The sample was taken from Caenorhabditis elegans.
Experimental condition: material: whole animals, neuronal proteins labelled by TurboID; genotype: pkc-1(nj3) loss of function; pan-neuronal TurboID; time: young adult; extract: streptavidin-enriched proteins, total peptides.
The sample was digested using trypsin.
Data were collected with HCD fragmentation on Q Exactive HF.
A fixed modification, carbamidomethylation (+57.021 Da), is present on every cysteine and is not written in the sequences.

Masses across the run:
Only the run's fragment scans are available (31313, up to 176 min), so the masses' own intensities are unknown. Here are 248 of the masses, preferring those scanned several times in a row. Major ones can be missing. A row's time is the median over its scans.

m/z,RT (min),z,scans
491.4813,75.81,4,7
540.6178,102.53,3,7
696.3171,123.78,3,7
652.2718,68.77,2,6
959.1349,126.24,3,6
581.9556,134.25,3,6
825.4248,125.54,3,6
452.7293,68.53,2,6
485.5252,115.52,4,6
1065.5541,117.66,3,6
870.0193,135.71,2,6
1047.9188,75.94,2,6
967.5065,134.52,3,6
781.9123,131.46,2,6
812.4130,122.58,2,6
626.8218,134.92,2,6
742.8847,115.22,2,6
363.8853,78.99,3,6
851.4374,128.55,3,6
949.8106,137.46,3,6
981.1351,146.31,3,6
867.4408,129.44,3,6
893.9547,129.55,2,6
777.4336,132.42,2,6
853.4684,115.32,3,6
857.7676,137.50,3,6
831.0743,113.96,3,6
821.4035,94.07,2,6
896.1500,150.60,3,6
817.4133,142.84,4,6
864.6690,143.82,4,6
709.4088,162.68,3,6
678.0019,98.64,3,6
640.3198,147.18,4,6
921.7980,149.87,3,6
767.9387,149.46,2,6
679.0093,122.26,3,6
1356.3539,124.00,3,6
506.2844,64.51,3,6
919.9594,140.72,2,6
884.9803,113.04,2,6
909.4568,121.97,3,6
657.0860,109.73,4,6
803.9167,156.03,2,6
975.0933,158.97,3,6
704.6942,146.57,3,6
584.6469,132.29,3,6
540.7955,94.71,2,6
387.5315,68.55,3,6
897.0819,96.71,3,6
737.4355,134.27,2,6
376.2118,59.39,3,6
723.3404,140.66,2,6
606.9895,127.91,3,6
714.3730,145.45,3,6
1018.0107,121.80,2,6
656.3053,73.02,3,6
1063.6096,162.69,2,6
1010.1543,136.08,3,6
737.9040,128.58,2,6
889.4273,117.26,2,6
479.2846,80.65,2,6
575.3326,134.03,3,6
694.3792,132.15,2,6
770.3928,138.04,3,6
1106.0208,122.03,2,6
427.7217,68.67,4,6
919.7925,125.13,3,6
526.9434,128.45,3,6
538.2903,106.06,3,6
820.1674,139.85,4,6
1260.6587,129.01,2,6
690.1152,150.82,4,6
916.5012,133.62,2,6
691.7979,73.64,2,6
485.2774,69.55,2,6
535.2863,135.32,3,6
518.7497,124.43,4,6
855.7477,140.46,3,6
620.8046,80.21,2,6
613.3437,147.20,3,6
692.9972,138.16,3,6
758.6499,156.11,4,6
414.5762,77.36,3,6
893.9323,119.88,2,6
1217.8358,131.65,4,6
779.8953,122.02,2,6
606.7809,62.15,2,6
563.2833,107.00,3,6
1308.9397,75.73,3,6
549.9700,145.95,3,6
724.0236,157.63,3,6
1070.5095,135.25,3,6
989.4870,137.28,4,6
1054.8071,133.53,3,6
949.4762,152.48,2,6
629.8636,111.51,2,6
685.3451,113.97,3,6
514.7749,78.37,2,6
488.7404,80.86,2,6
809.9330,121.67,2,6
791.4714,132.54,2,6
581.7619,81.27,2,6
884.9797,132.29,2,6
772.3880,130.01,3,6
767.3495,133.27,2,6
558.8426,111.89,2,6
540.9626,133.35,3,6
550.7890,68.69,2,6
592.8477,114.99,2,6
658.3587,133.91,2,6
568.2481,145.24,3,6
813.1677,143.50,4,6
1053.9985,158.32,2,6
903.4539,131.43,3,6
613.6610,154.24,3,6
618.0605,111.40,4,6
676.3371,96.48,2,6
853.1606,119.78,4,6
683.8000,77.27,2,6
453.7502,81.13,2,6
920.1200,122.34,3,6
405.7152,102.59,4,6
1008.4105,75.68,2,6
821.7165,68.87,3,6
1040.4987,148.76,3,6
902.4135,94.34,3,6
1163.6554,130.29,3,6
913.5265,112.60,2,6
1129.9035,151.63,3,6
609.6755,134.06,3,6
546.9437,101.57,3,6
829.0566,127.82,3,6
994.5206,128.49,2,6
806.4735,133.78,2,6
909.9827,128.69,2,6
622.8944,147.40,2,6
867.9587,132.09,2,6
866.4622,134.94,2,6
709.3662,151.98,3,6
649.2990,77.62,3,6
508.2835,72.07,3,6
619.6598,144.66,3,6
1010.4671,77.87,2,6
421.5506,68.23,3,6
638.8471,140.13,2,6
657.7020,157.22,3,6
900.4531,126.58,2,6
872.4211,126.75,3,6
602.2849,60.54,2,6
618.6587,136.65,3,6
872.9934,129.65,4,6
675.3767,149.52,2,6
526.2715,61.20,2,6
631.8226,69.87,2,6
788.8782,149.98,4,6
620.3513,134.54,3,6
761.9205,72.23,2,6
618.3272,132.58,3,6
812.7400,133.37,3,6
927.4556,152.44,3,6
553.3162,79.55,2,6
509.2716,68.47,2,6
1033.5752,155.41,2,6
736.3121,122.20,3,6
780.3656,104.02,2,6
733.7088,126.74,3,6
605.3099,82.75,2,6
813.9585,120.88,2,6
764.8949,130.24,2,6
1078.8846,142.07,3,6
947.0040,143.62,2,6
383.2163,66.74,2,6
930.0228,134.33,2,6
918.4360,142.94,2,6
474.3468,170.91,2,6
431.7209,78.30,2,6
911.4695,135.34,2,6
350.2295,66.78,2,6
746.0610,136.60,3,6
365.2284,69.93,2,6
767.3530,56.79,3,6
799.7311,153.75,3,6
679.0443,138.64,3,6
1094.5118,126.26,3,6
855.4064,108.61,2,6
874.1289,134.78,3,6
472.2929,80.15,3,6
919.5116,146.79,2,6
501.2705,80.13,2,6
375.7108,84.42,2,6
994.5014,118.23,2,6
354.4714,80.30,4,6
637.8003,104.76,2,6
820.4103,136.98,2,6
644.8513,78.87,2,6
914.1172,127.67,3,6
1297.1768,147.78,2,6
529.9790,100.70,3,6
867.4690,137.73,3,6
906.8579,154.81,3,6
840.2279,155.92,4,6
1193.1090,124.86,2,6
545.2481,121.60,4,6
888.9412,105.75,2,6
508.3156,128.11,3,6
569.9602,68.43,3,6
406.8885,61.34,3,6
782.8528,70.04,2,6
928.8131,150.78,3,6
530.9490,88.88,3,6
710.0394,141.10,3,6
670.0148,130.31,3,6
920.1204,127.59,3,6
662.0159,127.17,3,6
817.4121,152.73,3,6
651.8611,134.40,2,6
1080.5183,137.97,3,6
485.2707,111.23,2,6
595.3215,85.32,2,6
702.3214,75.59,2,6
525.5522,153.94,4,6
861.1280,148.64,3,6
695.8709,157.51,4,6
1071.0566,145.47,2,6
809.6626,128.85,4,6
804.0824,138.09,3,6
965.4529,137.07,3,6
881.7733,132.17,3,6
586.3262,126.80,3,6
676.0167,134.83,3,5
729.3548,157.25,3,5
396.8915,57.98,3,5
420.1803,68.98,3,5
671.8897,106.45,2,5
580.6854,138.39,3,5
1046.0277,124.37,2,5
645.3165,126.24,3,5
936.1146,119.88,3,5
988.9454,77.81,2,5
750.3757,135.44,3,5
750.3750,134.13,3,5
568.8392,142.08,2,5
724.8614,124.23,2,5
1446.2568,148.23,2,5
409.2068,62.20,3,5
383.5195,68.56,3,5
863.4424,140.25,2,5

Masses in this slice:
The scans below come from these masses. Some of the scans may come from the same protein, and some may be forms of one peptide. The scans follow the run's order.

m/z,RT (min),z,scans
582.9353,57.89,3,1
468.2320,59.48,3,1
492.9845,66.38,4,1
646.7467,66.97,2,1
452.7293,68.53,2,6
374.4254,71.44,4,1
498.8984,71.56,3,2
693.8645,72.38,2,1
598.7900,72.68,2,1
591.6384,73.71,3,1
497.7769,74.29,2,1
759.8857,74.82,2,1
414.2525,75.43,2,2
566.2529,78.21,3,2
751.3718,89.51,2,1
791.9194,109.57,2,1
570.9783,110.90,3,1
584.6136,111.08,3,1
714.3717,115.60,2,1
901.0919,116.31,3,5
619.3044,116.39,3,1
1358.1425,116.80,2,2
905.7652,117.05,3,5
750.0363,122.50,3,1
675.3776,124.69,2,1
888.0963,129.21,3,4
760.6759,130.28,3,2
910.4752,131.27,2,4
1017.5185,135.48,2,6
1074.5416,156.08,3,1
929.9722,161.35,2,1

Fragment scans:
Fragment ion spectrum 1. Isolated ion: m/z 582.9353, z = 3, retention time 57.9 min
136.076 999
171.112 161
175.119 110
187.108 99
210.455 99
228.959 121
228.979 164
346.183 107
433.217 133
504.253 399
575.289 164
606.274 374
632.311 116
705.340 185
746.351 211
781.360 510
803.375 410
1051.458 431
Interpretation: RDGPPSGGGYGGGGAASGNR
How sure: good, 90%
Next best: nothing close
From: RNA-binding protein FUS (fust-1, Q18265)
Assignments:
136.076,imm(Y)
175.119,y(1)
346.183,y(3)
433.217,y(4)
504.253,y(5)
575.289,y(6)
632.311,y(7)
746.351,y(9)
781.360,b(9)
803.375,y(10)

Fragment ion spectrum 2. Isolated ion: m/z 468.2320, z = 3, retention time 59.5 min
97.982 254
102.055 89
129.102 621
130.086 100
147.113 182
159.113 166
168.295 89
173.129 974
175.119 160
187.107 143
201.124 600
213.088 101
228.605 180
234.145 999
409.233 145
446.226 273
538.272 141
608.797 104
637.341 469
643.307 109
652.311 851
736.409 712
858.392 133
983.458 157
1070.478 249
Interpretation: VSEERLNEPDSK
How sure: good, 90%
Next best: nothing close
From: Fatty acid synthase (fasn-1, P91871)
Assignments:
102.055,imm(E)
129.102,y(1)-H2O
130.086,y(1)-NH3
147.113,y(1)
159.113,a(2)
187.107,b(2)
234.145,y(2)
446.226,y(4)
608.797,y(10)++
643.307,y(11)-H2O++
652.311,y(11)++

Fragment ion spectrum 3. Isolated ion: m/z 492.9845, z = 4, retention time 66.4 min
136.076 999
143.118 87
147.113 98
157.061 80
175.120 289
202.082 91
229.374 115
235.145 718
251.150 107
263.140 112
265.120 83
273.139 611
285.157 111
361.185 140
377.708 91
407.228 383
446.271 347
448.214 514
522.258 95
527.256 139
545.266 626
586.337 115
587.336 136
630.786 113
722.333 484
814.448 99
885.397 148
Interpretation: SNTDGHKEHGITFPSGER
How sure: good, 90%
Next best: nothing close
From: Fatty acid synthase (fasn-1, P91871)
Assignments:
175.120,y(1)
202.082,b(2)
273.139,y(5)++
361.185,y(3)
448.214,y(4)
527.256,y(5)-H2O
545.266,y(5)
630.786,b(12)-NH3++
722.333,b(7)-H2O

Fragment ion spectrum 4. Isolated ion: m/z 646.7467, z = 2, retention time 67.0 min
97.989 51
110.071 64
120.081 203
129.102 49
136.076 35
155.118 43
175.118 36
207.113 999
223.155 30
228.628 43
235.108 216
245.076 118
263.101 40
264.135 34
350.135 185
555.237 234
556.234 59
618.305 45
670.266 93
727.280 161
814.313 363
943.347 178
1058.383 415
Interpretation: SFDESGDGYCR
How sure: firm, 99%
Next best: nothing close
From: Fatty acid synthase (fasn-1, P91871)
Assignments:
120.081,imm(F)
136.076,imm(Y)
175.118,y(1)
207.113,a(2)
235.108,b(2)
245.076,DE internal
263.101,FD internal
350.135,b(3)
555.237,y(4)
670.266,y(5)
727.280,y(6)
814.313,y(7)
943.347,y(8)
1058.383,y(9)

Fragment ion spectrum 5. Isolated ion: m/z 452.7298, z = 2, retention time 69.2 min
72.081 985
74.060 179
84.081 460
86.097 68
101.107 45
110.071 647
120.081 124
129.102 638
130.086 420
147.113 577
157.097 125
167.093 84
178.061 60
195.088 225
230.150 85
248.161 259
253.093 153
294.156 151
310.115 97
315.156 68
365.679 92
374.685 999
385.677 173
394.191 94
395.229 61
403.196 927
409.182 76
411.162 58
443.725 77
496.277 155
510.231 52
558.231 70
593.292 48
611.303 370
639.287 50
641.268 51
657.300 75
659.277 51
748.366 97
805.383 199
Interpretation: DHEKFTK
How sure: good, 95%
Next best: nothing close
From: ShKT domain-containing protein (CELE_M153.3, Q21546)
Assignments:
74.060,imm(T)
84.081,imm(K-NH3)
101.107,imm(K)
110.071,imm(H)
120.081,imm(F)
129.102,y(1)-H2O
130.086,y(1)-NH3
147.113,y(1)
230.150,y(2)-H2O
248.161,y(2)
253.093,b(2)
395.229,y(3)
443.725,precursor-H2O++
510.231,b(4)
639.287,b(5)-H2O
657.300,b(5)

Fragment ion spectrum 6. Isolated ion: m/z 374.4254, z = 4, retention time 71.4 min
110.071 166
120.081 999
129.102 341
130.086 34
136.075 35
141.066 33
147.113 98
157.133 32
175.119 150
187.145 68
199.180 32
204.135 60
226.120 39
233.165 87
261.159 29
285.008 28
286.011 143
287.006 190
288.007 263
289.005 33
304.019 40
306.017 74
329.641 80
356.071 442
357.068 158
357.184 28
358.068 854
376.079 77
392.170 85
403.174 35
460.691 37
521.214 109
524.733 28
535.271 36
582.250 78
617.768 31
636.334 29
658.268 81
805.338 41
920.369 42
Interpretation: FLADKDFHEGCR
How sure: firm, 99%
Next best: nothing close
From: 3-hydroxyisobutyryl-CoA hydrolase, mitochondrial (hach-1, Q19278)
Assignments:
110.071,imm(H)
120.081,imm(F)
175.119,y(1)
233.165,a(2)
261.159,b(2)
329.641,y(5)++
392.170,y(3)
403.174,y(6)++
460.691,y(7)++
521.214,y(4)
524.733,y(8)++
582.250,y(9)++
617.768,y(10)++
658.268,y(5)
805.338,y(6)
920.369,y(7)

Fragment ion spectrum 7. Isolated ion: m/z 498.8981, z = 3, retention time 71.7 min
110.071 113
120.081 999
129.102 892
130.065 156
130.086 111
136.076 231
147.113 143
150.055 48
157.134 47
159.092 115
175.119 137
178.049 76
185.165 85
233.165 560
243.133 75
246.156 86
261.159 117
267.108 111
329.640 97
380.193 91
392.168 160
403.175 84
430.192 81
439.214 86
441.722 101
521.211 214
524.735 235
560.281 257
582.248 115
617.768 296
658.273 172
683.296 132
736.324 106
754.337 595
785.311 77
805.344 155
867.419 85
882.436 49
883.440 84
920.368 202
The same neutral mass as scan 6, at another charge and at about the same time. Shared peaks include that scan's y(5), y(5)++, y(6), y(6)++, y(7), y(8)++, y(9)++ and y(10)++.
Interpretation: FLADKDFHEGCR
How sure: firm, 99%
Next best: nothing close
From: 3-hydroxyisobutyryl-CoA hydrolase, mitochondrial (hach-1, Q19278)
Assignments:
110.071,imm(H)
120.081,imm(F)
175.119,y(1)
233.165,a(2)
261.159,b(2)
267.108,HE internal
329.640,y(5)++
392.168,y(3)
403.175,y(6)++
430.192,ADKD internal
521.211,y(4)
524.735,y(8)++
582.248,y(9)++
617.768,y(10)++
658.273,y(5)
805.344,y(6)
920.368,y(7)

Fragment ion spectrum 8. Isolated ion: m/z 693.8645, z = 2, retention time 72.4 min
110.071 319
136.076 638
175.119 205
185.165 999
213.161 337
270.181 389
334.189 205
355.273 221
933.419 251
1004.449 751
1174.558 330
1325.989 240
Interpretation: VIGIAQESDNNVK
How sure: good, 90%
Next best: nothing close
From: K+/Cl-Cotransporter (kcc-1, S6FWN4)
Assignments:
185.165,a(2)
213.161,b(2)
270.181,b(3)
933.419,y(8)
1004.449,y(9)
1174.558,y(11)

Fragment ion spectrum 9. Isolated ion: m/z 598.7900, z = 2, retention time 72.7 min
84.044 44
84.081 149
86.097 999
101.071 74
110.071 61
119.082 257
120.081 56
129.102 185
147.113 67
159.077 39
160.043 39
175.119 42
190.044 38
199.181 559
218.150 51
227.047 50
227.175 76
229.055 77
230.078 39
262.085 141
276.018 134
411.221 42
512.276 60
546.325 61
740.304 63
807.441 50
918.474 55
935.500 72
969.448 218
Interpretation: TCQNFSQLAK
How sure: firm, 99%
Next best: nothing close
From: Peptidyl-prolyl cis-trans isomerase (cyn-12, Q18445)
Assignments:
84.044,imm(Q-NH3)
84.081,imm(K-NH3)
86.097,imm(L/I)
101.071,imm(Q)
120.081,imm(F)
129.102,y(1)-H2O
147.113,y(1)
218.150,y(2)
262.085,b(2)
546.325,y(5)
807.441,y(7)
918.474,y(8)-NH3
935.500,y(8)

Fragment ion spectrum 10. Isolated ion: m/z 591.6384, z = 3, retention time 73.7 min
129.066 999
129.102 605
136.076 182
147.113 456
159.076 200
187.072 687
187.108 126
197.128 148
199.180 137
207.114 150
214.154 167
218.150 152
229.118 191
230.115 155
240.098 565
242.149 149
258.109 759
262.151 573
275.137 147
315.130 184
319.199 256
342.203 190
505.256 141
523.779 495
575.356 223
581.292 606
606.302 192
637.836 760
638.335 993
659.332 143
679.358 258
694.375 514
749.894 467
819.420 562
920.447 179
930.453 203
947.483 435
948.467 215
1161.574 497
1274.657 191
Interpretation: AGEQILDVQEDKQTAK
How sure: firm, 99%
Next best: nothing close
From: Eukaryotic translation initiation factor 3 subunit G (eif-3.G, Q19706)
Assignments:
129.066,b(2)
129.102,y(1)-H2O
147.113,y(1)
159.076,GE-CO internal
187.072,GE internal
214.154,QI-CO internal
218.150,y(2)
229.118,LD internal
230.115,a(3)
240.098,b(3)-H2O
242.149,QI internal
258.109,b(3)
315.130,GEQ internal
319.199,y(3)
342.203,ILD internal
523.779,y(9)++
575.356,y(5)
581.292,y(10)++
637.836,y(11)++
638.335,y(11)++ 13C
694.375,y(12)++
749.894,y(13)-NH3++
819.420,y(7)
930.453,y(8)-NH3
947.483,y(8)
1161.574,y(10)
1274.657,y(11)

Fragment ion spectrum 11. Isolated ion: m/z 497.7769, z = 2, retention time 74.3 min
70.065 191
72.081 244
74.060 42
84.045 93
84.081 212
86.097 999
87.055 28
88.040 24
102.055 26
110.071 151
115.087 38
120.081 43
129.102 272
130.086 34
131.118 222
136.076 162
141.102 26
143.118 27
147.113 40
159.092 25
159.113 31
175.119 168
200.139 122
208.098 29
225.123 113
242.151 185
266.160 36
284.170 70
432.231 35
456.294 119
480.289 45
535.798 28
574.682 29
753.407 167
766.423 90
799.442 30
Interpretation: LQWSPVHK
How sure: good, 95%
Next best: nothing close
From: Probable V-type proton ATPase subunit H 2 (vha-15, Q22494)
Assignments:
70.065,imm(P)
72.081,imm(V)
84.045,imm(Q-NH3)
84.081,imm(K-NH3)
86.097,imm(L/I)
110.071,imm(H)
129.102,y(1)-H2O
130.086,y(1)-NH3
147.113,y(1)
159.092,imm(W)
225.123,b(2)-NH3
242.151,b(2)
266.160,y(2)-H2O
284.170,y(2)
432.231,y(7)-H2O++
480.289,y(4)
753.407,y(6)

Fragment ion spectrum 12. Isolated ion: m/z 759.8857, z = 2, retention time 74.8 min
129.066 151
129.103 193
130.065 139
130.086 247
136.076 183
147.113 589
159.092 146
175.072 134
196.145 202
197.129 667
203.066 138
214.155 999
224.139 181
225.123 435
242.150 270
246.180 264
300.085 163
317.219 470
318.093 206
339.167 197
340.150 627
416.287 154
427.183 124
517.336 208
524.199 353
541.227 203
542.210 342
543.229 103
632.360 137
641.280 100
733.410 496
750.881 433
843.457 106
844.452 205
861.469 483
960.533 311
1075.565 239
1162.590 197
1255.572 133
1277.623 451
Interpretation: QLDSDVQTDTVAVK
How sure: firm, 99%
Next best: nothing close
From: Probable V-type proton ATPase subunit H 2 (vha-15, Q22494)
Assignments:
129.103,y(1)-H2O
130.086,y(1)-NH3
147.113,y(1)
175.072,DS-CO internal
203.066,DS internal
214.155,a(2)
224.139,b(2)-H2O
225.123,b(2)-NH3
242.150,b(2)
246.180,y(2)
300.085,DSD-H2O internal
317.219,y(3)
318.093,DSD internal
339.167,b(3)-H2O
340.150,b(3)-NH3
416.287,y(4)
427.183,b(4)-NH3
517.336,y(5)
541.227,b(5)-H2O
542.210,b(5)-NH3
632.360,y(6)
641.280,b(6)-NH3
733.410,y(7)
750.881,precursor-H2O++
843.457,y(8)-H2O
861.469,y(8)
960.533,y(9)
1075.565,y(10)
1162.590,y(11)
1255.572,b(12)-H2O
1277.623,y(12)

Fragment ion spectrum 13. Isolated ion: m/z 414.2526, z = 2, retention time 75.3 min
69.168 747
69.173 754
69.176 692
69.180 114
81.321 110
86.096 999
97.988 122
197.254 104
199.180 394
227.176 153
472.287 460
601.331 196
Interpretation: LLEISPR
How sure: good, 90%
Next best: nothing close
From: Uncharacterized protein (C50E3.12, Q22935)
Assignments:
86.096,imm(L/I)
199.180,a(2)
227.176,b(2)
472.287,y(4)
601.331,y(5)

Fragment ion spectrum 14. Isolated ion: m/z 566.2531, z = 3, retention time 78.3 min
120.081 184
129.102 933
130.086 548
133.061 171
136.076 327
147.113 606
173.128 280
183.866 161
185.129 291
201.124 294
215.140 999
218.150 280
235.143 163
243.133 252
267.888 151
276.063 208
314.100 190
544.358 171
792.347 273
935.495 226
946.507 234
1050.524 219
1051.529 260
Interpretation: IEDCEDFEDRVAAK
How sure: firm, 99%
Next best: nothing close
From: Fatty acid synthase (fasn-1, P91871)
Assignments:
120.081,imm(F)
129.102,y(1)-H2O
130.086,y(1)-NH3
147.113,y(1)
201.124,y(2)-NH3
215.140,a(2)
218.150,y(2)
243.133,b(2)
276.063,DC internal
544.358,y(5)
935.495,y(8)
1050.524,y(9)
1051.529,y(9) 13C

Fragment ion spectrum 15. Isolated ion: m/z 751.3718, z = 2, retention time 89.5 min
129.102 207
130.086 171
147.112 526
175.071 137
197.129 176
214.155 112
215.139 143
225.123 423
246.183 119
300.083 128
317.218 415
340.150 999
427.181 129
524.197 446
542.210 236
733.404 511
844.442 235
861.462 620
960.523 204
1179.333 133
Compared with scan 12, the neutral mass is about 17.03 Da lighter. The peaks in common include scan 12's y(1), y(2), y(3), y(7), y(8) and y(9). Moved by the same mass: scan 12's b(2) to 225.123.
Interpretation: [-17.0265]-QLDSDVQTDTVAVK
How sure: firm, 99%
Next best: nothing close
From: Probable V-type proton ATPase subunit H 2 (vha-15, Q22494)
Assignments:
129.102,y(1)-H2O
130.086,y(1)-NH3
147.112,y(1)
197.129,a(2)
225.123,b(2)
246.183,y(2)
317.218,y(3)
340.150,b(3)
427.181,b(4)
524.197,b(5)-H2O
542.210,b(5)
733.404,y(7)
844.442,y(8)-NH3
861.462,y(8)
960.523,y(9)

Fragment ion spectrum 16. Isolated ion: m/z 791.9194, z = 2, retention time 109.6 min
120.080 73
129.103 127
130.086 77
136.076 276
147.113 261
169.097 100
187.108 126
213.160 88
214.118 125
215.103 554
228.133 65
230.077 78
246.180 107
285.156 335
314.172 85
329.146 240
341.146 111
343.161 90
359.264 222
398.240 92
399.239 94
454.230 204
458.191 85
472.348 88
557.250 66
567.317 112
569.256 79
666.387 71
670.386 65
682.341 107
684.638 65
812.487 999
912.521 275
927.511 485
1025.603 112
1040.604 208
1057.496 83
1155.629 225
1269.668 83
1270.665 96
Interpretation: VDVNDLDPQDIIVK
How sure: firm, 99%
Next best: nothing close
From: Fatty acid synthase (fasn-1, P91871)
Assignments:
129.103,y(1)-H2O
130.086,y(1)-NH3
147.113,y(1)
187.108,a(2)
213.160,IV internal
214.118,VN internal
215.103,b(2)
230.077,ND internal
246.180,y(2)
314.172,b(3)
329.146,DVN internal
341.146,DPQ internal
343.161,NDL internal
359.264,y(3)
398.240,y(7)-NH3++
454.230,LDPQ internal
458.191,NDLD internal
472.348,y(4)
567.317,PQDII internal
812.487,y(7)
927.511,y(8)
1040.604,y(9)
1155.629,y(10)
1269.668,y(11)
1270.665,y(11) 13C

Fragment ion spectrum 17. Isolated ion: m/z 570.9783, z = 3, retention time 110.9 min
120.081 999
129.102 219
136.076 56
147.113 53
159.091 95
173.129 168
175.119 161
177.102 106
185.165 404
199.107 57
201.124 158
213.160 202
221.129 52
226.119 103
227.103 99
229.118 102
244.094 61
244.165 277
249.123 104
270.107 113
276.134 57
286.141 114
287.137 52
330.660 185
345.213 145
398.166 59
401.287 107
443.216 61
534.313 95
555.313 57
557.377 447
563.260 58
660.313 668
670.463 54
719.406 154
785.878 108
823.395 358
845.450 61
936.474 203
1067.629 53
Interpretation: VLNKFDAGFFQVTPK
How sure: good, 90%
Next best: nothing close
From: Fatty acid synthase (fasn-1, P91871)
Assignments:
120.081,imm(F)
129.102,y(1)-H2O
147.113,y(1)
185.165,a(2)
213.160,b(2)
244.094,DAG internal
244.165,y(2)
276.134,AGF internal
345.213,y(3)
555.313,y(5)-NH3
719.406,y(6)
845.450,b(8)

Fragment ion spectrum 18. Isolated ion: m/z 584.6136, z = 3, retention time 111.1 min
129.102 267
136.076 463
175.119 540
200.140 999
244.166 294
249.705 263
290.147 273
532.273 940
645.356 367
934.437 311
Interpretation: EKGGEVAFCELLEDR
How sure: good, 90%
Next best: nothing close
From: RRM domain-containing protein (sup-46, Q9XVS2)
Assignments:
175.119,y(1)
290.147,y(2)
532.273,y(4)
645.356,y(5)
934.437,y(7)

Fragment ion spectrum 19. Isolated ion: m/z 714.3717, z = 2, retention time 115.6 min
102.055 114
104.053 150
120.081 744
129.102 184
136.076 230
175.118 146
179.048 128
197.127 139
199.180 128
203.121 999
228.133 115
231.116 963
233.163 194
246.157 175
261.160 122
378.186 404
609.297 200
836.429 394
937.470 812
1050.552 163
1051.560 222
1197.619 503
Interpretation: MVFITNIAYEAR
How sure: firm, 99%
Next best: nothing close
From: RRM domain-containing protein (sup-46, Q9XVS2)
Assignments:
102.055,imm(E)
104.053,imm(M)
120.081,imm(F)
136.076,imm(Y)
175.118,y(1)
203.121,a(2)
228.133,NI internal
231.116,b(2)
233.163,FI-CO internal
246.157,y(2)
261.160,FI internal
378.186,b(3)
609.297,y(5)
836.429,y(7)
937.470,y(8)
1050.552,y(9)
1197.619,y(10)

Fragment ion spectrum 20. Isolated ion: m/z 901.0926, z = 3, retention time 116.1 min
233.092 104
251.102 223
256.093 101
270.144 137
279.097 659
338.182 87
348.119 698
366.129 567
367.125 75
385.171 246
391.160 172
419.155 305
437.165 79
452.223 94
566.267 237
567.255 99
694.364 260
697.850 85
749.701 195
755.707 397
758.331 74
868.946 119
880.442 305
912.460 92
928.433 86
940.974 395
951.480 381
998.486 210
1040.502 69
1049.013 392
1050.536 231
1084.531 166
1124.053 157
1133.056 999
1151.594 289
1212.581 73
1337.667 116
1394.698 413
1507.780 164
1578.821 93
Interpretation: YDSAPATDGSGTALGWTVAWKNNYR
How sure: firm, 99%
Next best: nothing close
From: Streptavidin (P22629, Streptomyces avidinii), a common contaminant
Assignments:
251.102,a(2)
270.144,PAT internal
279.097,b(2)
338.182,y(2)
348.119,b(3)-H2O
366.129,b(3)
385.171,PATD internal
419.155,b(4)-H2O
437.165,b(4)
452.223,y(3)
566.267,y(4)
694.364,y(5)
697.850,y(11)++
868.946,y(15)++
880.442,y(6)
912.460,y(16)++
940.974,y(17)++
951.480,y(7)
998.486,y(18)++
1040.502,y(19)-NH3++
1049.013,y(19)++
1084.531,y(20)++
1124.053,y(21)-H2O++
1133.056,y(21)++
1151.594,y(9)
1337.667,y(10)
1394.698,y(11)
1507.780,y(12)
1578.821,y(13)

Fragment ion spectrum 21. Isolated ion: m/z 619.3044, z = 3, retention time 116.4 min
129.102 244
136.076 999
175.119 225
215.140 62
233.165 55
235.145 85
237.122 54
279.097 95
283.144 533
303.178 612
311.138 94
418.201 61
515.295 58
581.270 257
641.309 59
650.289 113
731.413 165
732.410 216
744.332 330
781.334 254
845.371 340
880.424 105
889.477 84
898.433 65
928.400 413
Interpretation: GVEAHFGSLLTYYDQR
How sure: firm, 99%
Next best: nothing close
From: RRM domain-containing protein (hrpu-2, G4SPY0)
Assignments:
129.102,a(2)
136.076,imm(Y)
175.119,y(1)
215.140,LT internal
279.097,YD internal
303.178,y(2)
418.201,y(3)
581.270,y(4)
641.309,b(6)
744.332,y(5)
845.371,y(6)
880.424,b(9)-H2O
898.433,b(9)

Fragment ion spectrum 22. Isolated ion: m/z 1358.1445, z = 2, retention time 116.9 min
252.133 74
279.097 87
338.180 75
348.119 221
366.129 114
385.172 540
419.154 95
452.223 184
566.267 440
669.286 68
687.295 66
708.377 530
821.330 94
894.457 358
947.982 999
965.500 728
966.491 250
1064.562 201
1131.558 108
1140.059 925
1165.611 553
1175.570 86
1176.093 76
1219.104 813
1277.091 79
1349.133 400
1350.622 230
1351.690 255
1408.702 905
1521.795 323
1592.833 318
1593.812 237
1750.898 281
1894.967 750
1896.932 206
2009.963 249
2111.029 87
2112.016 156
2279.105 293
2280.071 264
Compared with scan 20, the neutral mass is about 14.02 Da heavier. Recurring here: scan 20's b(2), b(3), y(2), y(3) and y(4). Shifted by that mass: scan 20's y(5) to 708.377, y(6) to 894.457, y(7) to 965.500, y(9) to 1165.611, y(10) to 1351.690.
Interpretation: YDSAPATDGSGTALGWTVAWK[+14.0157]NNYR
How sure: good, 90%
Next best: nothing close
From: Streptavidin (P22629, Streptomyces avidinii), a common contaminant
Assignments:
279.097,b(2)
338.180,y(2)
348.119,b(3)-H2O
366.129,b(3)
385.172,PATD internal
419.154,b(4)-H2O
452.223,y(3)
566.267,y(4)
708.377,y(5)
821.330,b(8)
894.457,y(6)
947.982,y(17)++
965.500,y(7)
1064.562,y(8)
1131.558,y(21)-NH3++
1140.059,y(21)++
1165.611,y(9)
1175.570,y(22)++
1219.104,y(23)++
1349.133,precursor-H2O++
1351.690,y(10)
1408.702,y(11)
1521.795,y(12)
1592.833,y(13)
1750.898,y(15)
1894.967,y(17)
2009.963,y(18)
2111.029,y(19)
2112.016,y(19) 13C
2279.105,y(21)

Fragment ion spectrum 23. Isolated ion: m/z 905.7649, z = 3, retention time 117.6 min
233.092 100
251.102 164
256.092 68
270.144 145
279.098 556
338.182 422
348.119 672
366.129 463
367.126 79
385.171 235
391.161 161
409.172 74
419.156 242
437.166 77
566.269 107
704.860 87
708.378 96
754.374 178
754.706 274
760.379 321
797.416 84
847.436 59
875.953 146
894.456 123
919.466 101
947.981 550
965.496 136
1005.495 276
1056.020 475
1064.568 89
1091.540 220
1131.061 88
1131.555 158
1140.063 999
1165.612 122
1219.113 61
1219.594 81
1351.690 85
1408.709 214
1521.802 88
Interpretation: none found

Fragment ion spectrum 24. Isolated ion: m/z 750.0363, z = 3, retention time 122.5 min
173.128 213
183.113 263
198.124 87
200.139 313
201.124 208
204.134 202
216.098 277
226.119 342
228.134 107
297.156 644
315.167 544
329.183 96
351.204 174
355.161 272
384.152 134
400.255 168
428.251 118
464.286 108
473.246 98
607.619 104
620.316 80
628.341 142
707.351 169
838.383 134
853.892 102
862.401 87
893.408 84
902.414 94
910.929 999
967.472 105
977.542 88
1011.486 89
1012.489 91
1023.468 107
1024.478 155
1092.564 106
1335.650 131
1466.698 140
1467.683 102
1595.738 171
Interpretation: VTNLPQEMNEDELRDLFGK
How sure: firm, 99%
Next best: nothing close
From: Eukaryotic translation initiation factor 3 subunit G (eif-3.G, Q19706)
Assignments:
173.128,a(2)
183.113,b(2)-H2O
198.124,PQ-CO internal
200.139,NL-CO internal
201.124,b(2)
204.134,y(2)
216.098,TN internal
226.119,PQ internal
228.134,NL internal
297.156,b(3)-H2O
315.167,b(3)
329.183,TNL internal
351.204,y(3)
355.161,PQE internal
400.255,a(4)
428.251,b(4)
464.286,y(4)
853.892,y(14)-NH3++
862.401,y(14)++
902.414,y(15)-NH3++
910.929,y(15)++
967.472,y(16)++
977.542,y(8)
1092.564,y(9)
1335.650,y(11)
1466.698,y(12)
1595.738,y(13)
Likely interfering peptide: HLYTLPGNDVINAMSFSPNR/3 at m/z 749.37, with y(4) 473.246, y(5) 620.316, y(6) 707.351, y(7) 838.383, b(9) 1011.486, y(9) 1023.468

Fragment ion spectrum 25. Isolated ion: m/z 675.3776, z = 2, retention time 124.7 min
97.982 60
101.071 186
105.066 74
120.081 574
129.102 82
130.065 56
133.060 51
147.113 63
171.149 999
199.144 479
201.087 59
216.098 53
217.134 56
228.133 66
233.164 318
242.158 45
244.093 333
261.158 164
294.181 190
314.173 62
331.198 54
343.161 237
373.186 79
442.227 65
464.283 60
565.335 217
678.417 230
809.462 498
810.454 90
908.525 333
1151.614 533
Interpretation: VVDQVMLTGLFK
How sure: firm, 99%
Next best: nothing close
From: Fatty acid synthase (fasn-1, P91871)
Assignments:
101.071,imm(Q)
120.081,imm(F)
129.102,y(1)-H2O
147.113,y(1)
171.149,a(2)
199.144,b(2)
216.098,DQ-CO internal
228.133,QV internal
233.164,LF-CO internal
244.093,DQ internal
261.158,LF internal
294.181,y(2)
314.173,b(3)
331.198,y(6)-NH3++
343.161,VDQ internal
442.227,b(4)
464.283,y(4)
565.335,y(5)
678.417,y(6)
809.462,y(7)
908.525,y(8)
1151.614,y(10)

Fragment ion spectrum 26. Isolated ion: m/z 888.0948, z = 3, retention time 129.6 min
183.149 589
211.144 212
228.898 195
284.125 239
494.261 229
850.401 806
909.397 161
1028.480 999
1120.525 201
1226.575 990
Interpretation: LPPDAIPGNFADRECLLGMEFSGR
How sure: tentative, 60%
Next best: nothing close
From: Fatty acid synthase (fasn-1, P91871), if the peptide is right
Assignments:
183.149,a(2)
211.144,b(2)
284.125,PDA internal
494.261,b(5)
850.401,y(23)+++
1028.480,y(18)++
1120.525,y(20)++
1226.575,y(22)++

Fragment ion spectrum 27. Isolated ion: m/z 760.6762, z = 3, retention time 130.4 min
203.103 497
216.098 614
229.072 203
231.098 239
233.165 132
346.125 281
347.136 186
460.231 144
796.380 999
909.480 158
Interpretation: SQMIQEDDYNFITSFENAK
How sure: good, 90%
Next best: nothing close
From: Probable V-type proton ATPase subunit H 2 (vha-15, Q22494)
Assignments:
216.098,b(2)
347.136,b(3)
460.231,b(4)
796.380,y(7)
909.480,y(8)

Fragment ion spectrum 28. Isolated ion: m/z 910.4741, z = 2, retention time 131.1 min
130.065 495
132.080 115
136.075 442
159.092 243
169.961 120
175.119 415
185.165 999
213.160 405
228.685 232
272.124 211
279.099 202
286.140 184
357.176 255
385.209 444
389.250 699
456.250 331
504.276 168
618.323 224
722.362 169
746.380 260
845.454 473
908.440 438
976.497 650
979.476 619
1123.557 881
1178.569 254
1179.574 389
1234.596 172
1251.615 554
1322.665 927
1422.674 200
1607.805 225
Interpretation: unknown

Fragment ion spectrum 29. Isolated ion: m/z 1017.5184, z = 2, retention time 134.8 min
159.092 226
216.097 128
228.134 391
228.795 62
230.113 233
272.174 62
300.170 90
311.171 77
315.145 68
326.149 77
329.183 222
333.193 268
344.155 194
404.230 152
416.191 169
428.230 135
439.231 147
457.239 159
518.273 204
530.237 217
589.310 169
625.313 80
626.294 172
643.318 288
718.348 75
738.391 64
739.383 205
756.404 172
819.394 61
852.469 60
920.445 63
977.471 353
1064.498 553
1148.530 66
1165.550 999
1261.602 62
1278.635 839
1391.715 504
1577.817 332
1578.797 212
Interpretation: INTQWLLTSGTTEANAWK
How sure: firm, 99%
Next best: nothing close
From: Streptavidin (P22629, Streptomyces avidinii), a common contaminant
Assignments:
159.092,imm(W)
216.097,NT internal
228.134,b(2)
230.113,TQ internal
272.174,WL-CO internal
300.170,WL internal
311.171,b(3)-H2O
315.145,QW internal
326.149,NTQ-H2O internal
329.183,b(3)
333.193,y(2)
344.155,NTQ internal
404.230,y(3)
416.191,TQW internal
428.230,QWL internal
439.231,b(4)-H2O
457.239,b(4)
518.273,y(4)
530.237,NTQW internal
589.310,y(5)
625.313,b(5)-H2O
626.294,b(5)-NH3
643.318,b(5)
718.348,y(6)
738.391,b(6)-H2O
739.383,b(6)-NH3
756.404,b(6)
819.394,y(7)
852.469,b(7)-NH3
920.445,y(8)
977.471,y(9)
1064.498,y(10)
1148.530,y(11)-NH3
1165.550,y(11)
1261.602,y(12)-NH3
1278.635,y(12)
1391.715,y(13)
1577.817,y(14)

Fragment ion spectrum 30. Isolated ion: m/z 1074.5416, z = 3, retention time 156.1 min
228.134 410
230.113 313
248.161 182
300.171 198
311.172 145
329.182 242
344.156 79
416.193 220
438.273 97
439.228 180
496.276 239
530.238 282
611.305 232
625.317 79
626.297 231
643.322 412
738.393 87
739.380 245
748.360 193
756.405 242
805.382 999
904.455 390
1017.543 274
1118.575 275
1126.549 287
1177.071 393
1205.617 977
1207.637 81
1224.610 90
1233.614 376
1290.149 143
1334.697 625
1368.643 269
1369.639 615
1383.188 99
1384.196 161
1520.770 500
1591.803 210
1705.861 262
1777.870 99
Interpretation: none found

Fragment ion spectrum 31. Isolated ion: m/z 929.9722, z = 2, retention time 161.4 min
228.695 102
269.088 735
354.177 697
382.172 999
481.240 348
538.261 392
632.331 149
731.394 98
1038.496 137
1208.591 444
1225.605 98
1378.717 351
Interpretation: N[-17.0265]NGIVGLGLCFVEENLK
How sure: speculative, 35%
Next best: NN[-17.0265]GIVGLGLCFVEENLK (speculative, 35%)
From: Fatty acid synthase (fasn-1, P91871), if the peptide is right
Assignments, taking the likeliest candidate:
269.088,b(3)
354.177,a(4)
382.172,b(4)
481.240,b(5)
538.261,b(6)
632.331,y(5)
731.394,y(6)
1038.496,y(8)
1208.591,y(10)
1378.717,y(12)

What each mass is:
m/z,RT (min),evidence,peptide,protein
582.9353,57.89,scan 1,RDGPPSGGGYGGGGAASGNR,fust-1
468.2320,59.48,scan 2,VSEERLNEPDSK,fasn-1
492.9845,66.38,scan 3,SNTDGHKEHGITFPSGER,fasn-1
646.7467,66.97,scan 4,SFDESGDGYCR,fasn-1
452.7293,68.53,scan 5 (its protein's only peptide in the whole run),DHEKFTK,ShKT domain-containing protein (Q21546) (rests on one peptide)
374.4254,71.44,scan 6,FLADKDFHEGCR,hach-1
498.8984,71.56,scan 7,FLADKDFHEGCR,hach-1
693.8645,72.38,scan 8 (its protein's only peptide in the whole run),VIGIAQESDNNVK,kcc-1 (rests on one peptide)
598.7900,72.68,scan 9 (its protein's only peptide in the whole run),TCQNFSQLAK,cyn-12 (rests on one peptide)
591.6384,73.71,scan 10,AGEQILDVQEDKQTAK,eif-3.G
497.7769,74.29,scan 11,LQWSPVHK,vha-15
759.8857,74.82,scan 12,QLDSDVQTDTVAVK,vha-15
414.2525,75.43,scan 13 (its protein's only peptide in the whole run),LLEISPR,C50E3.12 (rests on one peptide)
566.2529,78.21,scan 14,IEDCEDFEDRVAAK,fasn-1
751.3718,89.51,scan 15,[-17.0265]-QLDSDVQTDTVAVK,vha-15
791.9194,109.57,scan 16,VDVNDLDPQDIIVK,fasn-1
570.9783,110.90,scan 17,VLNKFDAGFFQVTPK,fasn-1
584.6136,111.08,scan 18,EKGGEVAFCELLEDR,sup-46
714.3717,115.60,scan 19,MVFITNIAYEAR,sup-46
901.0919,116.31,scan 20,YDSAPATDGSGTALGWTVAWKNNYR,"Streptavidin (P22629) of Streptomyces avidinii, a contaminant"
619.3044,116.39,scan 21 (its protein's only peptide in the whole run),GVEAHFGSLLTYYDQR,hrpu-2 (rests on one peptide)
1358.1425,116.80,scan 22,YDSAPATDGSGTALGWTVAWK[+14.0157]NNYR,"Streptavidin (P22629) of Streptomyces avidinii, a contaminant"
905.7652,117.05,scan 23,unknown,-
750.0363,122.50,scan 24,VTNLPQEMNEDELRDLFGK,eif-3.G
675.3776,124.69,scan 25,VVDQVMLTGLFK,fasn-1
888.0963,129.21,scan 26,LPPDAIPGNFADRECLLGMEFSGR (uncertain),"fasn-1, if the peptide is right"
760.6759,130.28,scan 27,SQMIQEDDYNFITSFENAK,vha-15
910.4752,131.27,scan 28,unknown,-
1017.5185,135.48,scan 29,INTQWLLTSGTTEANAWK,"Streptavidin (P22629) of Streptomyces avidinii, a contaminant"
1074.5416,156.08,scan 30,unknown,-
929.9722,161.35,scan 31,N[-17.0265]NGIVGLGLCFVEENLK (only a guess),"fasn-1, if the peptide is right"

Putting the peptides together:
- Scans 2, 3, 4, 14, 16, 17 and 25: 7 peptides of Fatty acid synthase (fasn-1, P91871). These scans cover residues 92-106, 250-260, 287-304, 1258-1271, 1510-1521, 2328-2341 and 2511-2522 of its 2613 residues. Scans 26 and 31 may belong here too.
- Scans 10 and 24: 2 peptides of Eukaryotic translation initiation factor 3 subunit G (eif-3.G, Q19706). These scans cover residues 105-120 and 186-204 of its 262 residues.
- Scans 11, 12, 15 and 27: 3 peptides of Probable V-type proton ATPase subunit H 2 (vha-15, Q22494). These scans cover residues 41-59, 351-358 and 457-470 of its 470 residues.
- Scans 18 and 19: 2 peptides of RRM domain-containing protein (sup-46, Q9XVS2). These scans cover residues 46-57 and 67-81 of its 454 residues.
- Scans 20, 22 and 29: 2 peptides of Streptavidin (P22629, Streptomyces avidinii), a common contaminant. These scans cover residues 84-108 and 128-145 of its 183 residues.